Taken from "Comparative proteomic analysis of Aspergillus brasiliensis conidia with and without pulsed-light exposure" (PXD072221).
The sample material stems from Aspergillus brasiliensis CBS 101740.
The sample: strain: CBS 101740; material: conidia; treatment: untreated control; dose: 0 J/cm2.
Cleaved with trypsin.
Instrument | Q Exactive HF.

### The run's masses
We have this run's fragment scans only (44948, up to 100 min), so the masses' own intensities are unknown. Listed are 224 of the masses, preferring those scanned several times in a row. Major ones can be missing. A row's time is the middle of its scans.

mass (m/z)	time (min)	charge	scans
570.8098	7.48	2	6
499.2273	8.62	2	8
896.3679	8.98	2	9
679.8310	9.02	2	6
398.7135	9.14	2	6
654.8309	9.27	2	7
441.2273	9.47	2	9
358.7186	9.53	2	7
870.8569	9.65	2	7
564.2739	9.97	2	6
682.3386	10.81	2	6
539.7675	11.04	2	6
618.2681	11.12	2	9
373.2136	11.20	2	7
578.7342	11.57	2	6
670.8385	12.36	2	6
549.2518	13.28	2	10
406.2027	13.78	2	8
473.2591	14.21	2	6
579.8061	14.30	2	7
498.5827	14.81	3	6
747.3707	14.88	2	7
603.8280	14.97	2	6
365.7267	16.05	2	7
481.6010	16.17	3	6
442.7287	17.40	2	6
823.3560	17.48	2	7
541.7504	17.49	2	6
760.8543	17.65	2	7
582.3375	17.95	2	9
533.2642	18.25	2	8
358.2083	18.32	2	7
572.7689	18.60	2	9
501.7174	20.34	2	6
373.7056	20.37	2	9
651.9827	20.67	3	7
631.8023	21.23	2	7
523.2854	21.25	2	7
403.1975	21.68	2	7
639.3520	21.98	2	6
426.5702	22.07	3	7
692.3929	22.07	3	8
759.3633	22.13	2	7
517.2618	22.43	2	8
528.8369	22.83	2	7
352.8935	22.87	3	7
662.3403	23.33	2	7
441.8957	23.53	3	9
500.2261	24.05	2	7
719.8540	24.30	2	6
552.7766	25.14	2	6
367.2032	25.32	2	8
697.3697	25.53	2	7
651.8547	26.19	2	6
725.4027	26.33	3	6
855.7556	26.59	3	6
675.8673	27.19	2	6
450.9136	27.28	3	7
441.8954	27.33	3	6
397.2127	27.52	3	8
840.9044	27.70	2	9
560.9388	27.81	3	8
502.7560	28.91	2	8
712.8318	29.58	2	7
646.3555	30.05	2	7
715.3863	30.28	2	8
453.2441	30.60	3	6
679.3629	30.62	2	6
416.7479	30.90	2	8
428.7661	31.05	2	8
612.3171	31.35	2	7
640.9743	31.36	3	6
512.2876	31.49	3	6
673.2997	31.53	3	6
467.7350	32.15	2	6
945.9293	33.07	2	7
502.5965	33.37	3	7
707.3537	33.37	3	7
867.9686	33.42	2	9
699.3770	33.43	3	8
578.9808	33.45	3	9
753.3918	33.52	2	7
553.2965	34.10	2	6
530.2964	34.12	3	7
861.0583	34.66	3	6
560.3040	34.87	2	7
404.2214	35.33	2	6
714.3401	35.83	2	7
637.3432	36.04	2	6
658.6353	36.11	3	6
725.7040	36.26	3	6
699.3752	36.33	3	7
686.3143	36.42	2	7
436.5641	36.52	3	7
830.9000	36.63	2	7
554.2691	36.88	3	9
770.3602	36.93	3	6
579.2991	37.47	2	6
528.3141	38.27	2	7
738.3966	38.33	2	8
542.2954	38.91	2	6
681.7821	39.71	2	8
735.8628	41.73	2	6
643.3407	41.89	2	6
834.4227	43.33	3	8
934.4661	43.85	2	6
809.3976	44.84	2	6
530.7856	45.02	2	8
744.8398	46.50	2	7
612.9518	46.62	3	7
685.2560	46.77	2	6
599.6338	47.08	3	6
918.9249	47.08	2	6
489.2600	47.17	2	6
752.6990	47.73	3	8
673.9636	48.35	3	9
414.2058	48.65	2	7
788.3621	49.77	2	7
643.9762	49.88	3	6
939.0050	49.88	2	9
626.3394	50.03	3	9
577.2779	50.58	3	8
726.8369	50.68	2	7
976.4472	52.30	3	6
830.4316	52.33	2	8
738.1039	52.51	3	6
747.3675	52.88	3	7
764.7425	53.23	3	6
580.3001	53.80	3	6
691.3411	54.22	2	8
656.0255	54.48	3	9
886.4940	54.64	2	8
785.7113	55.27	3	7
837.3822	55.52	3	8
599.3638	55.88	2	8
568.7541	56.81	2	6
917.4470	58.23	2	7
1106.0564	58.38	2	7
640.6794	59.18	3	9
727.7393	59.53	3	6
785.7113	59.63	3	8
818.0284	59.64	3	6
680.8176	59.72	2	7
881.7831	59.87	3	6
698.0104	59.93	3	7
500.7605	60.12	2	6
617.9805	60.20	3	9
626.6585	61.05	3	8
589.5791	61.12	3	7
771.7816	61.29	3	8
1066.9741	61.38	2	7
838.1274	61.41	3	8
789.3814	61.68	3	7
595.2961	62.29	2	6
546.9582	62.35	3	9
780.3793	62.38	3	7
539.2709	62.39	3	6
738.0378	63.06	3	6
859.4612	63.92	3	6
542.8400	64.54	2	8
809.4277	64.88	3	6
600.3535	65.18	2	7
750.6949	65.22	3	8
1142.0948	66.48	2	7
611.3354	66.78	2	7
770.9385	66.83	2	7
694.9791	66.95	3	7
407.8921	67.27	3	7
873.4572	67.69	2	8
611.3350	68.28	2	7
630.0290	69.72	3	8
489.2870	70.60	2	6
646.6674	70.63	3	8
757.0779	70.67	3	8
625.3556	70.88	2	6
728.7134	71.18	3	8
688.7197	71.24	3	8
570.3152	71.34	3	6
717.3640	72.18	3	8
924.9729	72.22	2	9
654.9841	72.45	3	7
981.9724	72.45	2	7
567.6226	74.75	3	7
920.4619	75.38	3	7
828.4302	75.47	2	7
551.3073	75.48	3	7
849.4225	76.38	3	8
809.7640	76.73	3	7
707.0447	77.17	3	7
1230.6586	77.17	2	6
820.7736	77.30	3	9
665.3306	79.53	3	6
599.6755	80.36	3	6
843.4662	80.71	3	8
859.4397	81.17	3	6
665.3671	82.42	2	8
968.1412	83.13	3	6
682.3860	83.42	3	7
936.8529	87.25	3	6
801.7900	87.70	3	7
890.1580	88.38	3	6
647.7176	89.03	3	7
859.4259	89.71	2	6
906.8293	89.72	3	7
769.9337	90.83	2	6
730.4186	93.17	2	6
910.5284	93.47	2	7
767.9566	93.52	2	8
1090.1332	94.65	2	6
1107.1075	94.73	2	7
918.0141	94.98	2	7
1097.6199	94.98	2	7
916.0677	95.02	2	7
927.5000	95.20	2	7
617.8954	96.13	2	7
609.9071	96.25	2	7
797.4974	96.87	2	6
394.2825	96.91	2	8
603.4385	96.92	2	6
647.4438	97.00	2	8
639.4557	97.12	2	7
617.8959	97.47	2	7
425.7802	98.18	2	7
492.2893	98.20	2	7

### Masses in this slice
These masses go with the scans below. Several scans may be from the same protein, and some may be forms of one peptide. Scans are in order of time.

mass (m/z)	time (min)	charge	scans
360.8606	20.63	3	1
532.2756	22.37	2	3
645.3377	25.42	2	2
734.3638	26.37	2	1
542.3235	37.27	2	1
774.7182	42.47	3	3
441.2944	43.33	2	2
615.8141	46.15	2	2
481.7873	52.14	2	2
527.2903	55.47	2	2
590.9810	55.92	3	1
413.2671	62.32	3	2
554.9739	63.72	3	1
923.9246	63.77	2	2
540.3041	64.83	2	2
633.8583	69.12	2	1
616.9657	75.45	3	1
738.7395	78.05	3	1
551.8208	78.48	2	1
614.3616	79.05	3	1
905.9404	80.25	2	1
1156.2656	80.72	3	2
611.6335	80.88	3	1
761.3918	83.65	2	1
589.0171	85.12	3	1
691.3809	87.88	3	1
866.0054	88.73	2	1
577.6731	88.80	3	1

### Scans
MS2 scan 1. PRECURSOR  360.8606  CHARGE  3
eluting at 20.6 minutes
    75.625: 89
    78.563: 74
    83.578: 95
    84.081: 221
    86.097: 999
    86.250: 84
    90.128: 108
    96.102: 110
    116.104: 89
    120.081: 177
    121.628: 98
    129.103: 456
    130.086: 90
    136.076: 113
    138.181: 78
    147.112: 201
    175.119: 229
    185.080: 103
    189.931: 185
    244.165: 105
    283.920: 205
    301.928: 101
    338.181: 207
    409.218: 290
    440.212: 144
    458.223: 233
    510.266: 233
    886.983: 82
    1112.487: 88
Peptide: DDKVITAYR (99%)
Protein: Pyruvate dehydrogenase E1 component subunit alpha (ASPBRDRAFT_54744, A0A1L9UMV6)
Fragment assignments: [(175.12, "y1"), (338.18, "y2"), (409.22, "y3"), (510.27, "y4"), (458.22, "b4"), (440.21, "b4-H2O"), (84.08, "imm. K-NH3"), (86.10, "imm. L/I"), (136.08, "imm. Y")]

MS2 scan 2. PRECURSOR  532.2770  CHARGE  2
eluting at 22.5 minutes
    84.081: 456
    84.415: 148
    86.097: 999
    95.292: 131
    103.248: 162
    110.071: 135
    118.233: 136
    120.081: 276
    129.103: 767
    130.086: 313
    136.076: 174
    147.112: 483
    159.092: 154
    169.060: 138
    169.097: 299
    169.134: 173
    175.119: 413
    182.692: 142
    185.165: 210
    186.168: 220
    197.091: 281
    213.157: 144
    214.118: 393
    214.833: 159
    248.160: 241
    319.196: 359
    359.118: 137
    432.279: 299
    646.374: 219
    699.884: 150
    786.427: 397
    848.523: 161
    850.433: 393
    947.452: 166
Peptide: VNGM(+15.99)DVLATK (99%)
Protein: Pyruvate dehydrogenase E1 component subunit alpha (ASPBRDRAFT_54744, A0A1L9UMV6)
Fragment assignments: [(147.11, "y1"), (248.16, "y2"), (319.20, "y3"), (432.28, "y4"), (646.37, "y6"), (850.43, "y8"), (214.12, "b2"), (129.10, "y1-H2O"), (130.09, "y1-NH3"), (786.43, "y8-CH4SO"), (947.45, "y9-NH3"), (197.09, "b2-NH3"), (185.17, "internal VL-CO"), (213.16, "internal VL"), (84.08, "imm. K-NH3"), (86.10, "imm. L/I")]

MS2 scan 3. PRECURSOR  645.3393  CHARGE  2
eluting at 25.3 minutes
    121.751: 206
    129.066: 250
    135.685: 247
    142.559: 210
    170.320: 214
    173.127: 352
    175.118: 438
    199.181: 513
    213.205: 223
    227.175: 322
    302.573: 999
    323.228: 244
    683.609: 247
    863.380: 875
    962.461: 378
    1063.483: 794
Peptide: ILTVGEQGTESR (90%)
Protein: Nephrocystin 3-like N-terminal domain-containing protein (ASPBRDRAFT_666857, A0A1L9U2R5)
Fragment assignments: [(175.12, "y1"), (863.38, "y8"), (962.46, "y9"), (1063.48, "y10"), (227.18, "b2"), (199.18, "a2")]

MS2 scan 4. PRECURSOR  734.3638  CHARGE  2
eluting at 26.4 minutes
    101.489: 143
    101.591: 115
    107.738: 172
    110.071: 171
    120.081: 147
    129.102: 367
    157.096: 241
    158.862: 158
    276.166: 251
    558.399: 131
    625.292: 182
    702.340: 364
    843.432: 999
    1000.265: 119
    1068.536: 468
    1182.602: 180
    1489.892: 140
Peptide: GVENPGAPGGQLDTR (90%)
Protein: SAC domain-containing protein (ASPBRDRAFT_55882, A0A1L9UHU8)
Fragment assignments: [(276.17, "y2"), (843.43, "y8"), (1068.54, "y11"), (1182.60, "y12"), (157.10, "b2"), (625.29, "b7"), (129.10, "a2")]

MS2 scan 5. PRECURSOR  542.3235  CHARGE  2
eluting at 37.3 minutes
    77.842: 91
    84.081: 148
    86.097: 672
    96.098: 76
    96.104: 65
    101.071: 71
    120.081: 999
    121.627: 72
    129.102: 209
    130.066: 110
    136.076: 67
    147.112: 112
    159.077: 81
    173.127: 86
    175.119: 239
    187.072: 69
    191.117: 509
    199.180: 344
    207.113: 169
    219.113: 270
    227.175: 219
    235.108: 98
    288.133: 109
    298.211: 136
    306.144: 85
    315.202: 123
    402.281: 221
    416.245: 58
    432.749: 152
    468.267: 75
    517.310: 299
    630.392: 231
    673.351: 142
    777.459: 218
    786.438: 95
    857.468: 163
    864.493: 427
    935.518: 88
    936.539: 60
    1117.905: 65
Peptide: LIALGAETPAK (99%)
Protein: Nephrocystin 3-like N-terminal domain-containing protein (ASPBRDRAFT_666857, A0A1L9U2R5)
Fragment assignments: [(147.11, "y1"), (315.20, "y3"), (416.25, "y4"), (673.35, "y7"), (786.44, "y8"), (857.47, "y9"), (227.18, "b2"), (298.21, "b3"), (129.10, "y1-H2O"), (199.18, "a2"), (84.08, "imm. K-NH3"), (86.10, "imm. L/I")]
Another precursor seems to contribute: FASFIDKVR (2+, m/z 541.80): y1 175.12, b2 219.11, b3 306.14, y3 402.28, y4 517.31, y5 630.39, y6 777.46, y7 864.49

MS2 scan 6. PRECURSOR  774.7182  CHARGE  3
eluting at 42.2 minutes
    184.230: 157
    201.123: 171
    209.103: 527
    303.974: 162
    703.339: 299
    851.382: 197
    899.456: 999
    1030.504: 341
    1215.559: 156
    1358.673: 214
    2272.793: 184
Peptide: AHVDEEVAIAEKMPVPENTSR (90%)
Protein: Pyruvate dehydrogenase E1 component subunit alpha (ASPBRDRAFT_54744, A0A1L9UMV6)
Fragment assignments: [(703.34, "y6"), (899.46, "y8"), (1030.50, "y9"), (1358.67, "y12"), (209.10, "b2"), (851.38, "b8")]

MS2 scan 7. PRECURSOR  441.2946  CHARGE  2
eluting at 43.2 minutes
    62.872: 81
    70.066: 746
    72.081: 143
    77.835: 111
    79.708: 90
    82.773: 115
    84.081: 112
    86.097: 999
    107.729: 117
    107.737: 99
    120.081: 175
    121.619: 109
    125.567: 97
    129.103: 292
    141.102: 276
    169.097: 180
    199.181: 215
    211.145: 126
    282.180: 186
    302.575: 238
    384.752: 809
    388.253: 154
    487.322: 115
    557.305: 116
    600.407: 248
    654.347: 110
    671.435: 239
Peptide: IPALVLQK (99%)
Protein: NADH-ubiquinone oxidoreductase chain 2 (ASPBRDRAFT_79738, A0A1L9U1B7)
Fragment assignments: [(388.25, "y3"), (487.32, "y4"), (600.41, "y5"), (671.44, "y6"), (384.75, "y7++"), (211.15, "b2"), (282.18, "b3"), (129.10, "y1-H2O"), (141.10, "internal PA-CO"), (169.10, "internal PA"), (70.07, "imm. P"), (72.08, "imm. V"), (84.08, "imm. K-NH3"), (86.10, "imm. L/I")]

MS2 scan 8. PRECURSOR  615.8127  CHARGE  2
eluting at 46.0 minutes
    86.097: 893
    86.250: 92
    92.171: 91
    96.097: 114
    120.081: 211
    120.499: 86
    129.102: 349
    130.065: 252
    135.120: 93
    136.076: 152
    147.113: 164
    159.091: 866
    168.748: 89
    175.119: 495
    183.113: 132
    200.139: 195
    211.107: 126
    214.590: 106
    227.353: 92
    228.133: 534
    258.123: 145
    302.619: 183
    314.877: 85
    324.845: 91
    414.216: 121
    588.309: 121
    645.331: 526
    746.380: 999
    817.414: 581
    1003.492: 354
Peptide: LNWATGGGLADR (99%)
Protein: RRM domain-containing protein (ASPBRDRAFT_137633, A0A1L9U4K3)
Fragment assignments: [(175.12, "y1"), (588.31, "y6"), (645.33, "y7"), (746.38, "y8"), (817.41, "y9"), (1003.49, "y10"), (228.13, "b2"), (414.22, "b3"), (211.11, "b2-NH3"), (200.14, "a2"), (258.12, "internal WA"), (86.10, "imm. L/I"), (159.09, "imm. W")]

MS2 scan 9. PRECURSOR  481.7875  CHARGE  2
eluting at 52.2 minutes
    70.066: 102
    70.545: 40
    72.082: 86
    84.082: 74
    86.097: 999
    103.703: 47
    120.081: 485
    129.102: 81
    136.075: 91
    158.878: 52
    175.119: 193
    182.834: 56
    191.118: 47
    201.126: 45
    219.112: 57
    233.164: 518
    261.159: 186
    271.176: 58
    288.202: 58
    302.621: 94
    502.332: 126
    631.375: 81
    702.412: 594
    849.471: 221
Peptide: IFAETILR (99%)
Protein: Nephrocystin 3-like N-terminal domain-containing protein (ASPBRDRAFT_666857, A0A1L9U2R5)
Fragment assignments: [(175.12, "y1"), (288.20, "y2"), (502.33, "y4"), (631.38, "y5"), (702.41, "y6"), (261.16, "b2"), (271.18, "y2-NH3"), (233.16, "a2"), (191.12, "internal FA-CO"), (219.11, "internal FA"), (86.10, "imm. L/I"), (120.08, "imm. F")]

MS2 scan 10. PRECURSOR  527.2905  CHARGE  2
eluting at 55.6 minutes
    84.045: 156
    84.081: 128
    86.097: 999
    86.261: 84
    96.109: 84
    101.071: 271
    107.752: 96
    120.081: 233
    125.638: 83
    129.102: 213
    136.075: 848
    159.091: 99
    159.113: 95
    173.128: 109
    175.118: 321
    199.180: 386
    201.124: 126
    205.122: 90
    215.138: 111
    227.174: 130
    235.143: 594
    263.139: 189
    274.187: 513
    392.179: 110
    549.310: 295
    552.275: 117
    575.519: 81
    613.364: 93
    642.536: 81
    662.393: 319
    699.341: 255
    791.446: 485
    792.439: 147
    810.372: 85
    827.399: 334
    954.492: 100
Peptide: VYEIGAVFR (90%); LLQFYDVR (5%)
The evidence is split between these peptides.
Protein: Aspartate--tRNA ligase, cytoplasmic (ASPBRDRAFT_119695, A0A1L9UTL1)
Fragment assignments, taking the likeliest candidate: [(175.12, "y1"), (549.31, "y5"), (662.39, "y6"), (791.45, "y7"), (954.49, "y8"), (263.14, "b2"), (392.18, "b3"), (235.14, "a2"), (84.05, "imm. E-H2O"), (86.10, "imm. L/I"), (120.08, "imm. F"), (136.08, "imm. Y")]

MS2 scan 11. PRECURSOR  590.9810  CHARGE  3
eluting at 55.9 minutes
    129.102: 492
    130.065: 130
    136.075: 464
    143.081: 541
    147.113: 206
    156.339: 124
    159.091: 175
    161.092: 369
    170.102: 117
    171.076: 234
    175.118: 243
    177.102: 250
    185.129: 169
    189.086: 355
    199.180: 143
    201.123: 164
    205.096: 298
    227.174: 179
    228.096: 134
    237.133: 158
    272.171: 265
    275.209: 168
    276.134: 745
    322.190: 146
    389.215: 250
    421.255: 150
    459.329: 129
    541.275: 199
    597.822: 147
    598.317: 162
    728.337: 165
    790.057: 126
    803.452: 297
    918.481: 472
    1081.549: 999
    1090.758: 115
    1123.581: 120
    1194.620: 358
Peptide: STGFALIYDSQEALKK (99%)
Protein: 40S ribosomal protein S24 (ASPBRDRAFT_48888, A0A1L9U4J4)
Fragment assignments: [(147.11, "y1"), (275.21, "y2"), (459.33, "y4"), (803.45, "y7"), (918.48, "y8"), (1081.55, "y9"), (541.28, "y9++"), (1194.62, "y10"), (597.82, "y10++"), (189.09, "b2"), (129.10, "y1-H2O"), (171.08, "b2-H2O"), (228.10, "b3-H2O"), (161.09, "a2"), (177.10, "internal GF-CO"), (185.13, "internal AL"), (199.18, "internal LI-CO"), (205.10, "internal GF"), (227.17, "internal LI"), (276.13, "internal GFA"), (389.22, "internal GFAL"), (136.08, "imm. Y")]

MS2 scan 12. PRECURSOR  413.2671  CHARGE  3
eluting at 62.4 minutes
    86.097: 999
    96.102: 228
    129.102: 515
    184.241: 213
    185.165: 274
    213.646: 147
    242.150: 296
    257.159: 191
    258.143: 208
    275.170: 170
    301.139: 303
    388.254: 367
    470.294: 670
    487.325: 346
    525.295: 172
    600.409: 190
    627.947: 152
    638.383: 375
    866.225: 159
Relative to scan 7, this peptide measures about 356.20 Da heavier. The peaks in common include that scan's y3, y4 and y5. Shifted by that mass: scan 7's b3 to 638.38 (b6 here).
Peptide: DLKIPALVLQK (99%)
Protein: NADH-ubiquinone oxidoreductase chain 2 (ASPBRDRAFT_79738, A0A1L9U1B7)
Fragment assignments: [(275.17, "y2"), (388.25, "y3"), (487.33, "y4"), (600.41, "y5"), (470.29, "b4"), (638.38, "b6"), (129.10, "y1-H2O"), (257.16, "y2-H2O"), (258.14, "y2-NH3"), (242.15, "internal LQ"), (86.10, "imm. L/I")]

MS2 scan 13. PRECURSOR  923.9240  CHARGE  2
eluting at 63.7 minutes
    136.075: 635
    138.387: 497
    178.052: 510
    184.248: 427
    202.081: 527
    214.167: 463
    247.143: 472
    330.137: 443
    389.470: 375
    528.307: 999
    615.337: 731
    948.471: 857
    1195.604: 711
Peptide: SNAGYC(+57.02)FVDFASPAAAAK (90%)
Protein: RRM domain-containing protein (ASPBRDRAFT_137633, A0A1L9U4K3)
Fragment assignments: [(528.31, "y6"), (615.34, "y7"), (948.47, "y10"), (202.08, "b2"), (330.14, "b4"), (247.14, "internal FV"), (136.08, "imm. Y")]

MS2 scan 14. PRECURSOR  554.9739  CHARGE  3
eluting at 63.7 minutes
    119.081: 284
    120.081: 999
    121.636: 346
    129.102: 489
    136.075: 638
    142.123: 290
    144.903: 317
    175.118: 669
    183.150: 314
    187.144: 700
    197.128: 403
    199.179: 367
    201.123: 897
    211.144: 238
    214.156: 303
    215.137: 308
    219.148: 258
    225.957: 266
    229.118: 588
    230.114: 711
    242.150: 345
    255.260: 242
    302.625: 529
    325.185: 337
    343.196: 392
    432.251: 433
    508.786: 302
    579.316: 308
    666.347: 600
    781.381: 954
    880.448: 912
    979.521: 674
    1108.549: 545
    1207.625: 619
Peptide: ITQIVEVVSDFEKR (99%)
Protein: RNA helicase (ASPBRDRAFT_117368, A0A1L9UXX7)
Fragment assignments: [(175.12, "y1"), (432.25, "y3"), (579.32, "y4"), (781.38, "y6"), (880.45, "y7"), (979.52, "y8"), (1108.55, "y9"), (1207.63, "y10"), (215.14, "b2"), (343.20, "b3"), (197.13, "b2-H2O"), (325.19, "b3-H2O"), (187.14, "a2"), (201.12, "internal VE-CO"), (229.12, "internal VE"), (230.11, "internal TQ"), (242.15, "internal QI"), (120.08, "imm. F")]

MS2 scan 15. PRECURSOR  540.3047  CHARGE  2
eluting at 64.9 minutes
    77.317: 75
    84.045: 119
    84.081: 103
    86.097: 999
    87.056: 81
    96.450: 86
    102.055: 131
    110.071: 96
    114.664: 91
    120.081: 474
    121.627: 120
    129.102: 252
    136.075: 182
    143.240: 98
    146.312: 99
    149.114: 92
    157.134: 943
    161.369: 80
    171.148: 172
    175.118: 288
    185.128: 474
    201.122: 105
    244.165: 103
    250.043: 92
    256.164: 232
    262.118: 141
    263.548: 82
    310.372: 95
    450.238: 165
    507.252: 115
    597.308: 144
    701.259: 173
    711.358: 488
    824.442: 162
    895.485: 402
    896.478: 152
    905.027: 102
Peptide: AIAINFGFAR (99%)
Protein: glutamine--tRNA ligase (ASPBRDRAFT_46616, A0A1L9UA31)
Fragment assignments: [(175.12, "y1"), (450.24, "y4"), (597.31, "y5"), (711.36, "y6"), (824.44, "y7"), (895.49, "y8"), (185.13, "b2"), (256.16, "b3"), (157.13, "a2"), (262.12, "internal NF"), (86.10, "imm. L/I"), (87.06, "imm. N"), (120.08, "imm. F")]

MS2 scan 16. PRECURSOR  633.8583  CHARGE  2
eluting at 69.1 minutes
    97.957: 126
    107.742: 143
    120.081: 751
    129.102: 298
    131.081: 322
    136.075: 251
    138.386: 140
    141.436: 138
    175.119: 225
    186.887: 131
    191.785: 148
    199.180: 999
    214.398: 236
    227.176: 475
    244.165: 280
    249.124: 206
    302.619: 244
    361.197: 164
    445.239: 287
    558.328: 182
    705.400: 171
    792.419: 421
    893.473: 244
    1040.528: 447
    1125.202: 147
Peptide: ILFTSFISNPK (99%)
Protein: Nephrocystin 3-like N-terminal domain-containing protein (ASPBRDRAFT_666857, A0A1L9U2R5)
Fragment assignments: [(244.17, "y2"), (445.24, "y4"), (558.33, "y5"), (705.40, "y6"), (792.42, "y7"), (893.47, "y8"), (1040.53, "y9"), (227.18, "b2"), (129.10, "y1-H2O"), (199.18, "a2"), (249.12, "internal FT"), (120.08, "imm. F")]

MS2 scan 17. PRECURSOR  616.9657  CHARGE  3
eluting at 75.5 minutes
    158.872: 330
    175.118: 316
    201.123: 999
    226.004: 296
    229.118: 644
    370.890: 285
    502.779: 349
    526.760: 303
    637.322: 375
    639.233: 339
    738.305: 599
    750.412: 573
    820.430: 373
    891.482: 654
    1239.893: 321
Peptide: DGAHEEVM(+15.99)TILDLYAR (90%)
Protein: proline--tRNA ligase (ASPBRDRAFT_187593, A0A1L9U5D7)
Fragment assignments: [(175.12, "y1"), (637.32, "y5"), (750.41, "y6"), (639.23, "b6"), (738.31, "b7")]

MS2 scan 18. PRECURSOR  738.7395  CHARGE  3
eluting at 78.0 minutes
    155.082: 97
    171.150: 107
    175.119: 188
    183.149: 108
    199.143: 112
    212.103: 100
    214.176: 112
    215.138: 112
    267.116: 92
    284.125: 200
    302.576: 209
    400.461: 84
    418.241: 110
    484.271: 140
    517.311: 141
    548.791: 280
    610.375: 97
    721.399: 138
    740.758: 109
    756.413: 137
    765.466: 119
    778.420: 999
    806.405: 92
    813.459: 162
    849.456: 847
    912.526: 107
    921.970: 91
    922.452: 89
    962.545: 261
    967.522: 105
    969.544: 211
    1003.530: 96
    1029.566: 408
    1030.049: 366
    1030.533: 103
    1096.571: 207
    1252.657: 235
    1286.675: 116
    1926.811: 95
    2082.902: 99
Peptide: GVPLRLEFGPGELAGGFVTAAR (99%)
Protein: proline--tRNA ligase (ASPBRDRAFT_187593, A0A1L9U5D7)
Fragment assignments: [(175.12, "y1"), (418.24, "y4"), (517.31, "y5"), (721.40, "y7"), (778.42, "y8"), (849.46, "y9"), (962.55, "y10"), (1029.57, "y20++"), (765.47, "b7"), (912.53, "b8"), (969.54, "b9"), (1252.66, "b12"), (155.08, "internal GP"), (212.10, "internal GPG"), (284.13, "internal PGE")]

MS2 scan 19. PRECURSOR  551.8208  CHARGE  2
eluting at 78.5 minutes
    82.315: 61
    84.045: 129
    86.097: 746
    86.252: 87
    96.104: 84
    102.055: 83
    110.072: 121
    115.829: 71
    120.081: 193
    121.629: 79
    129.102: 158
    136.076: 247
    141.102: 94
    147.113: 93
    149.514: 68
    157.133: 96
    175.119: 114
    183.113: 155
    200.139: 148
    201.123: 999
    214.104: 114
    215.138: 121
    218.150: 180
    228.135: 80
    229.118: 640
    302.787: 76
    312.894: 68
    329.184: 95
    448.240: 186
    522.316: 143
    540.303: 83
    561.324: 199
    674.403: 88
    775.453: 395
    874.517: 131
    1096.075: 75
Peptide: DLVTILTEAK (99%)
Protein: RNA helicase (ASPBRDRAFT_117368, A0A1L9UXX7)
Fragment assignments: [(147.11, "y1"), (218.15, "y2"), (448.24, "y4"), (561.32, "y5"), (674.40, "y6"), (775.45, "y7"), (874.52, "y8"), (229.12, "b2"), (129.10, "y1-H2O"), (200.14, "y2-H2O"), (329.18, "y3-H2O"), (201.12, "a2"), (215.14, "internal TI"), (84.05, "imm. E-H2O"), (86.10, "imm. L/I"), (102.06, "imm. E")]

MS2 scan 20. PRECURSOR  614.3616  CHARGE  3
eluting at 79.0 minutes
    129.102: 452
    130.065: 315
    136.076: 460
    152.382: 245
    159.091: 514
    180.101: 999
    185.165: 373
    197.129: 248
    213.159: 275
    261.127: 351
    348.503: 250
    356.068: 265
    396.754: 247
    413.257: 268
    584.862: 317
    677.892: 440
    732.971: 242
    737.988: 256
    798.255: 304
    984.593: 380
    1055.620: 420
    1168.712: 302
Peptide: LM(+15.99)LLWLATADRPLLAK (90%)
Protein: Nephrocystin 3-like N-terminal domain-containing protein (ASPBRDRAFT_666857, A0A1L9U2R5)
Fragment assignments: [(984.59, "y9"), (1055.62, "y10"), (1168.71, "y11"), (584.86, "y11++"), (677.89, "y12++"), (261.13, "b2"), (129.10, "y1-H2O"), (197.13, "b2-CH4SO"), (413.26, "internal LLW"), (159.09, "imm. W")]

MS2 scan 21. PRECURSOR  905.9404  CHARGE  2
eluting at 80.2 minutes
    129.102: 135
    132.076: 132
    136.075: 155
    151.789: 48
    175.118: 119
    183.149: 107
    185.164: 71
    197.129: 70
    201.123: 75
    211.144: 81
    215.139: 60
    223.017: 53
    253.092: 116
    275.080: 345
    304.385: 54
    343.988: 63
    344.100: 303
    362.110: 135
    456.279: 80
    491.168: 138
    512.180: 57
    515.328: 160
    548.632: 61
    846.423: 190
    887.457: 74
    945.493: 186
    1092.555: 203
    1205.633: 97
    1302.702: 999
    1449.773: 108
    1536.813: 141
Peptide: NC(+57.02)SFPLFVSEDVLQR (99%)
Protein: proline--tRNA ligase (ASPBRDRAFT_187593, A0A1L9U5D7)
Fragment assignments: [(175.12, "y1"), (515.33, "y4"), (846.42, "y7"), (945.49, "y8"), (1092.56, "y9"), (1205.63, "y10"), (1302.70, "y11"), (1449.77, "y12"), (1536.81, "y13"), (275.08, "b2"), (362.11, "b3"), (344.10, "b3-H2O"), (491.17, "b4-H2O"), (183.15, "internal PL-CO"), (211.14, "internal PL")]

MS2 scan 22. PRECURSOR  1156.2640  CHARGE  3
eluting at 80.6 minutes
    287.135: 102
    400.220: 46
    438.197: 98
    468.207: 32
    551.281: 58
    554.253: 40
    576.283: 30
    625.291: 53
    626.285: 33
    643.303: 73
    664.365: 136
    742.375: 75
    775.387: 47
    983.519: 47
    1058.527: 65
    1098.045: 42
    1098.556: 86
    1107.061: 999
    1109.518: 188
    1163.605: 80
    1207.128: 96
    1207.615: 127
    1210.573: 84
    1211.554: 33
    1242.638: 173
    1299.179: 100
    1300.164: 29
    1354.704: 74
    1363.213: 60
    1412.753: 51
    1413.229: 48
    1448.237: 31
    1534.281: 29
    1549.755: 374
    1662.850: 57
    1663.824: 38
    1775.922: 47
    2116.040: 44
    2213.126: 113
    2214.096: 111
Peptide: none found

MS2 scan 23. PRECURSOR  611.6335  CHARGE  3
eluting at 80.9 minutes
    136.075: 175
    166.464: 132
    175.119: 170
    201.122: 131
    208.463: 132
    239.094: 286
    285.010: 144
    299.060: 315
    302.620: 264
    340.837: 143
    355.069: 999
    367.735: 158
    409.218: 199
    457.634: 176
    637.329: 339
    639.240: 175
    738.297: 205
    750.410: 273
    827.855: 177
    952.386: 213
Relative to scan 17, the neutral mass is about 16.00 Da lighter. Recurring here: scan 17's b6, b7, y1, y5 and y6.
Peptide: DGAHEEVMTILDLYAR (90%)
Protein: proline--tRNA ligase (ASPBRDRAFT_187593, A0A1L9U5D7)
Fragment assignments: [(175.12, "y1"), (409.22, "y3"), (637.33, "y5"), (750.41, "y6"), (639.24, "b6"), (738.30, "b7"), (952.39, "b9-H2O"), (136.08, "imm. Y")]

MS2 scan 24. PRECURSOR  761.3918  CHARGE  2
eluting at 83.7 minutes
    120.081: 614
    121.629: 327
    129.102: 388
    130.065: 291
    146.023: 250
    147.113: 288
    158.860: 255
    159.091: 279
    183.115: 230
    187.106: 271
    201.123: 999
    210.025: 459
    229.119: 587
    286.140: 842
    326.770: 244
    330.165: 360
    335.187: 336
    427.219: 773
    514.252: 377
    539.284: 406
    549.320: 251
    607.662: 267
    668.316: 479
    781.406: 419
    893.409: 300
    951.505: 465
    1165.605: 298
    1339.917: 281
Peptide: DLGADVGLLEGFTSK (99%)
Protein: Oxaloacetate acetylhydrolase (ASPBRDRAFT_78113, A0A1L9U8I8)
Fragment assignments: [(147.11, "y1"), (335.19, "y3"), (539.28, "y5"), (668.32, "y6"), (781.41, "y7"), (951.51, "y9"), (1165.61, "y11"), (229.12, "b2"), (286.14, "b3"), (129.10, "y1-H2O"), (201.12, "a2"), (120.08, "imm. F")]

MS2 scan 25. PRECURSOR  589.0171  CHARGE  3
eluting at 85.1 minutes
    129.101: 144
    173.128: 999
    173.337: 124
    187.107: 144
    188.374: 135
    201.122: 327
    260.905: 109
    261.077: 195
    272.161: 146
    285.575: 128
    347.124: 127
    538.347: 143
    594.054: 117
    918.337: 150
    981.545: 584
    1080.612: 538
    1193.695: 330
Peptide: TVLASVIVDSLQHLIR via the M+1 peak (90%)
Protein: Nephrocystin 3-like N-terminal domain-containing protein (ASPBRDRAFT_666857, A0A1L9U2R5)
Fragment assignments: [(538.35, "y4"), (981.55, "y8"), (1080.61, "y9"), (1193.70, "y10"), (201.12, "b2"), (173.13, "a2"), (187.11, "internal SV"), (272.16, "internal LAS")]

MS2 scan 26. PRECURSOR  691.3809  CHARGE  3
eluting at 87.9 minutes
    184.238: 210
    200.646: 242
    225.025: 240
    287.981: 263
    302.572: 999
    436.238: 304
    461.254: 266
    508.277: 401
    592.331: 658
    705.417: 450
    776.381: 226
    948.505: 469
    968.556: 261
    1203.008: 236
Peptide: GVPPEAILSFINELGVTTSK (60%)
Protein: glutamine--tRNA ligase (ASPBRDRAFT_46616, A0A1L9UA31), if the peptide is right
Fragment assignments: [(436.24, "y4"), (592.33, "y6"), (705.42, "y7"), (948.51, "y9"), (508.28, "internal PPEAI")]

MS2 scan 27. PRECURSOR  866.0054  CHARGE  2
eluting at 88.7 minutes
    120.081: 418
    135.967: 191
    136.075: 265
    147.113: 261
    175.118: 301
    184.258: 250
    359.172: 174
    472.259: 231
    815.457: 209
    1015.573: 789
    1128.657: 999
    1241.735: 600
Peptide: AFGTLILSIEALDVLR (90%)
Protein: Uncharacterized protein (ASPBRDRAFT_54238, A0A1L9ULB1)
Fragment assignments: [(175.12, "y1"), (815.46, "y7"), (1015.57, "y9"), (1128.66, "y10"), (1241.74, "y11"), (359.17, "b4-H2O"), (120.08, "imm. F")]

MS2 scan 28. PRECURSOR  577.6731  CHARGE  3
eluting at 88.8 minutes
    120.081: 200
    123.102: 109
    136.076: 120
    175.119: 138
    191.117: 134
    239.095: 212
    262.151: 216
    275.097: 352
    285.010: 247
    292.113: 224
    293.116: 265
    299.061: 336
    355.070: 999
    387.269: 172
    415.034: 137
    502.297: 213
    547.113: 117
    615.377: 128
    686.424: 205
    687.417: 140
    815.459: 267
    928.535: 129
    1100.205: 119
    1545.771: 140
Peptide: AFGTLILSIEALDVLR (90%)
Protein: Uncharacterized protein (ASPBRDRAFT_54238, A0A1L9ULB1)
Fragment assignments: [(175.12, "y1"), (387.27, "y3"), (502.30, "y4"), (615.38, "y5"), (686.42, "y6"), (815.46, "y7"), (928.54, "y8"), (191.12, "a2"), (120.08, "imm. F")]

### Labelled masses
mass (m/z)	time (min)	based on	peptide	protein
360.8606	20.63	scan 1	DDKVITAYR	Pyruvate dehydrogenase E1 component subunit alpha (A0A1L9UMV6)
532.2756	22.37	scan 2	VNGM(+15.99)DVLATK	Pyruvate dehydrogenase E1 component subunit alpha (A0A1L9UMV6)
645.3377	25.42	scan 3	ILTVGEQGTESR	Nephrocystin 3-like N-terminal domain-containing protein (A0A1L9U2R5)
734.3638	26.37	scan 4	GVENPGAPGGQLDTR	SAC domain-containing protein (A0A1L9UHU8)
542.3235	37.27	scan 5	LIALGAETPAK	Nephrocystin 3-like N-terminal domain-containing protein (A0A1L9U2R5)
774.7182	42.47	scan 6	AHVDEEVAIAEKMPVPENTSR	Pyruvate dehydrogenase E1 component subunit alpha (A0A1L9UMV6)
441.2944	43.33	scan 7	IPALVLQK	NADH-ubiquinone oxidoreductase chain 2 (A0A1L9U1B7)
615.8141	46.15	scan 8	LNWATGGGLADR	RRM domain-containing protein (A0A1L9U4K3)
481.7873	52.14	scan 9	IFAETILR	Nephrocystin 3-like N-terminal domain-containing protein (A0A1L9U2R5)
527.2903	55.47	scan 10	VYEIGAVFR	Aspartate--tRNA ligase, cytoplasmic (A0A1L9UTL1)
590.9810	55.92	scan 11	STGFALIYDSQEALKK	40S ribosomal protein S24 (A0A1L9U4J4)
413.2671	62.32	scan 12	DLKIPALVLQK	NADH-ubiquinone oxidoreductase chain 2 (A0A1L9U1B7)
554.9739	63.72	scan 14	ITQIVEVVSDFEKR	RNA helicase (A0A1L9UXX7)
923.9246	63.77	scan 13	SNAGYC(+57.02)FVDFASPAAAAK	RRM domain-containing protein (A0A1L9U4K3)
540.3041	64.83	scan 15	AIAINFGFAR	glutamine--tRNA ligase (A0A1L9UA31)
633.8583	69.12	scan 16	ILFTSFISNPK	Nephrocystin 3-like N-terminal domain-containing protein (A0A1L9U2R5)
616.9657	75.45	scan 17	DGAHEEVM(+15.99)TILDLYAR	proline--tRNA ligase (A0A1L9U5D7)
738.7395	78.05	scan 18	GVPLRLEFGPGELAGGFVTAAR	proline--tRNA ligase (A0A1L9U5D7)
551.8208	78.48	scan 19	DLVTILTEAK	RNA helicase (A0A1L9UXX7)
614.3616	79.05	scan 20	LM(+15.99)LLWLATADRPLLAK	Nephrocystin 3-like N-terminal domain-containing protein (A0A1L9U2R5)
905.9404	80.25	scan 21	NC(+57.02)SFPLFVSEDVLQR	proline--tRNA ligase (A0A1L9U5D7)
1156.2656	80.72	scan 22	not assigned	-
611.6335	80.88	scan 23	DGAHEEVMTILDLYAR	proline--tRNA ligase (A0A1L9U5D7)
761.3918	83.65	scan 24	DLGADVGLLEGFTSK	Oxaloacetate acetylhydrolase (A0A1L9U8I8)
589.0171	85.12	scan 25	TVLASVIVDSLQHLIR via the M+1 peak	Nephrocystin 3-like N-terminal domain-containing protein (A0A1L9U2R5)
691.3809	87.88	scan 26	GVPPEAILSFINELGVTTSK (uncertain)	glutamine--tRNA ligase (A0A1L9UA31), if the peptide is right
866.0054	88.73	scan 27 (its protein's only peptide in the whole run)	AFGTLILSIEALDVLR	Uncharacterized protein (A0A1L9ULB1) (rests on one peptide)
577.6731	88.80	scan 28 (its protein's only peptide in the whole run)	AFGTLILSIEALDVLR	Uncharacterized protein (A0A1L9ULB1) (rests on one peptide)

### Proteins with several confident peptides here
- Scans 1, 2 and 6: 3 peptides of Pyruvate dehydrogenase E1 component subunit alpha (ASPBRDRAFT_54744, A0A1L9UMV6). These scans cover residues 124-132, 267-276 and 357-377 of its 404 residues.
- Scans 3, 5, 9, 16, 20 and 25: 6 peptides of Nephrocystin 3-like N-terminal domain-containing protein (ASPBRDRAFT_666857, A0A1L9U2R5). These scans cover residues 329-344, 461-471, 581-596, 904-915, 1337-1347 and 1687-1694 of its 2061 residues.
- Scans 7 and 12: 2 peptides of NADH-ubiquinone oxidoreductase chain 2 (ASPBRDRAFT_79738, A0A1L9U1B7). These scans cover residues 427-437 of its 494 residues.
- Scans 8 and 13: 2 peptides of RRM domain-containing protein (ASPBRDRAFT_137633, A0A1L9U4K3). These scans cover residues 106-123 and 141-152 of its 403 residues.
- Scans 14 and 19: 2 peptides of RNA helicase (ASPBRDRAFT_117368, A0A1L9UXX7). These scans cover residues 348-361 and 490-499 of its 553 residues.
- Scans 17, 18, 21 and 23: 3 peptides of proline--tRNA ligase (ASPBRDRAFT_187593, A0A1L9U5D7). These scans cover residues 149-163, 254-269 and 441-462 of its 603 residues.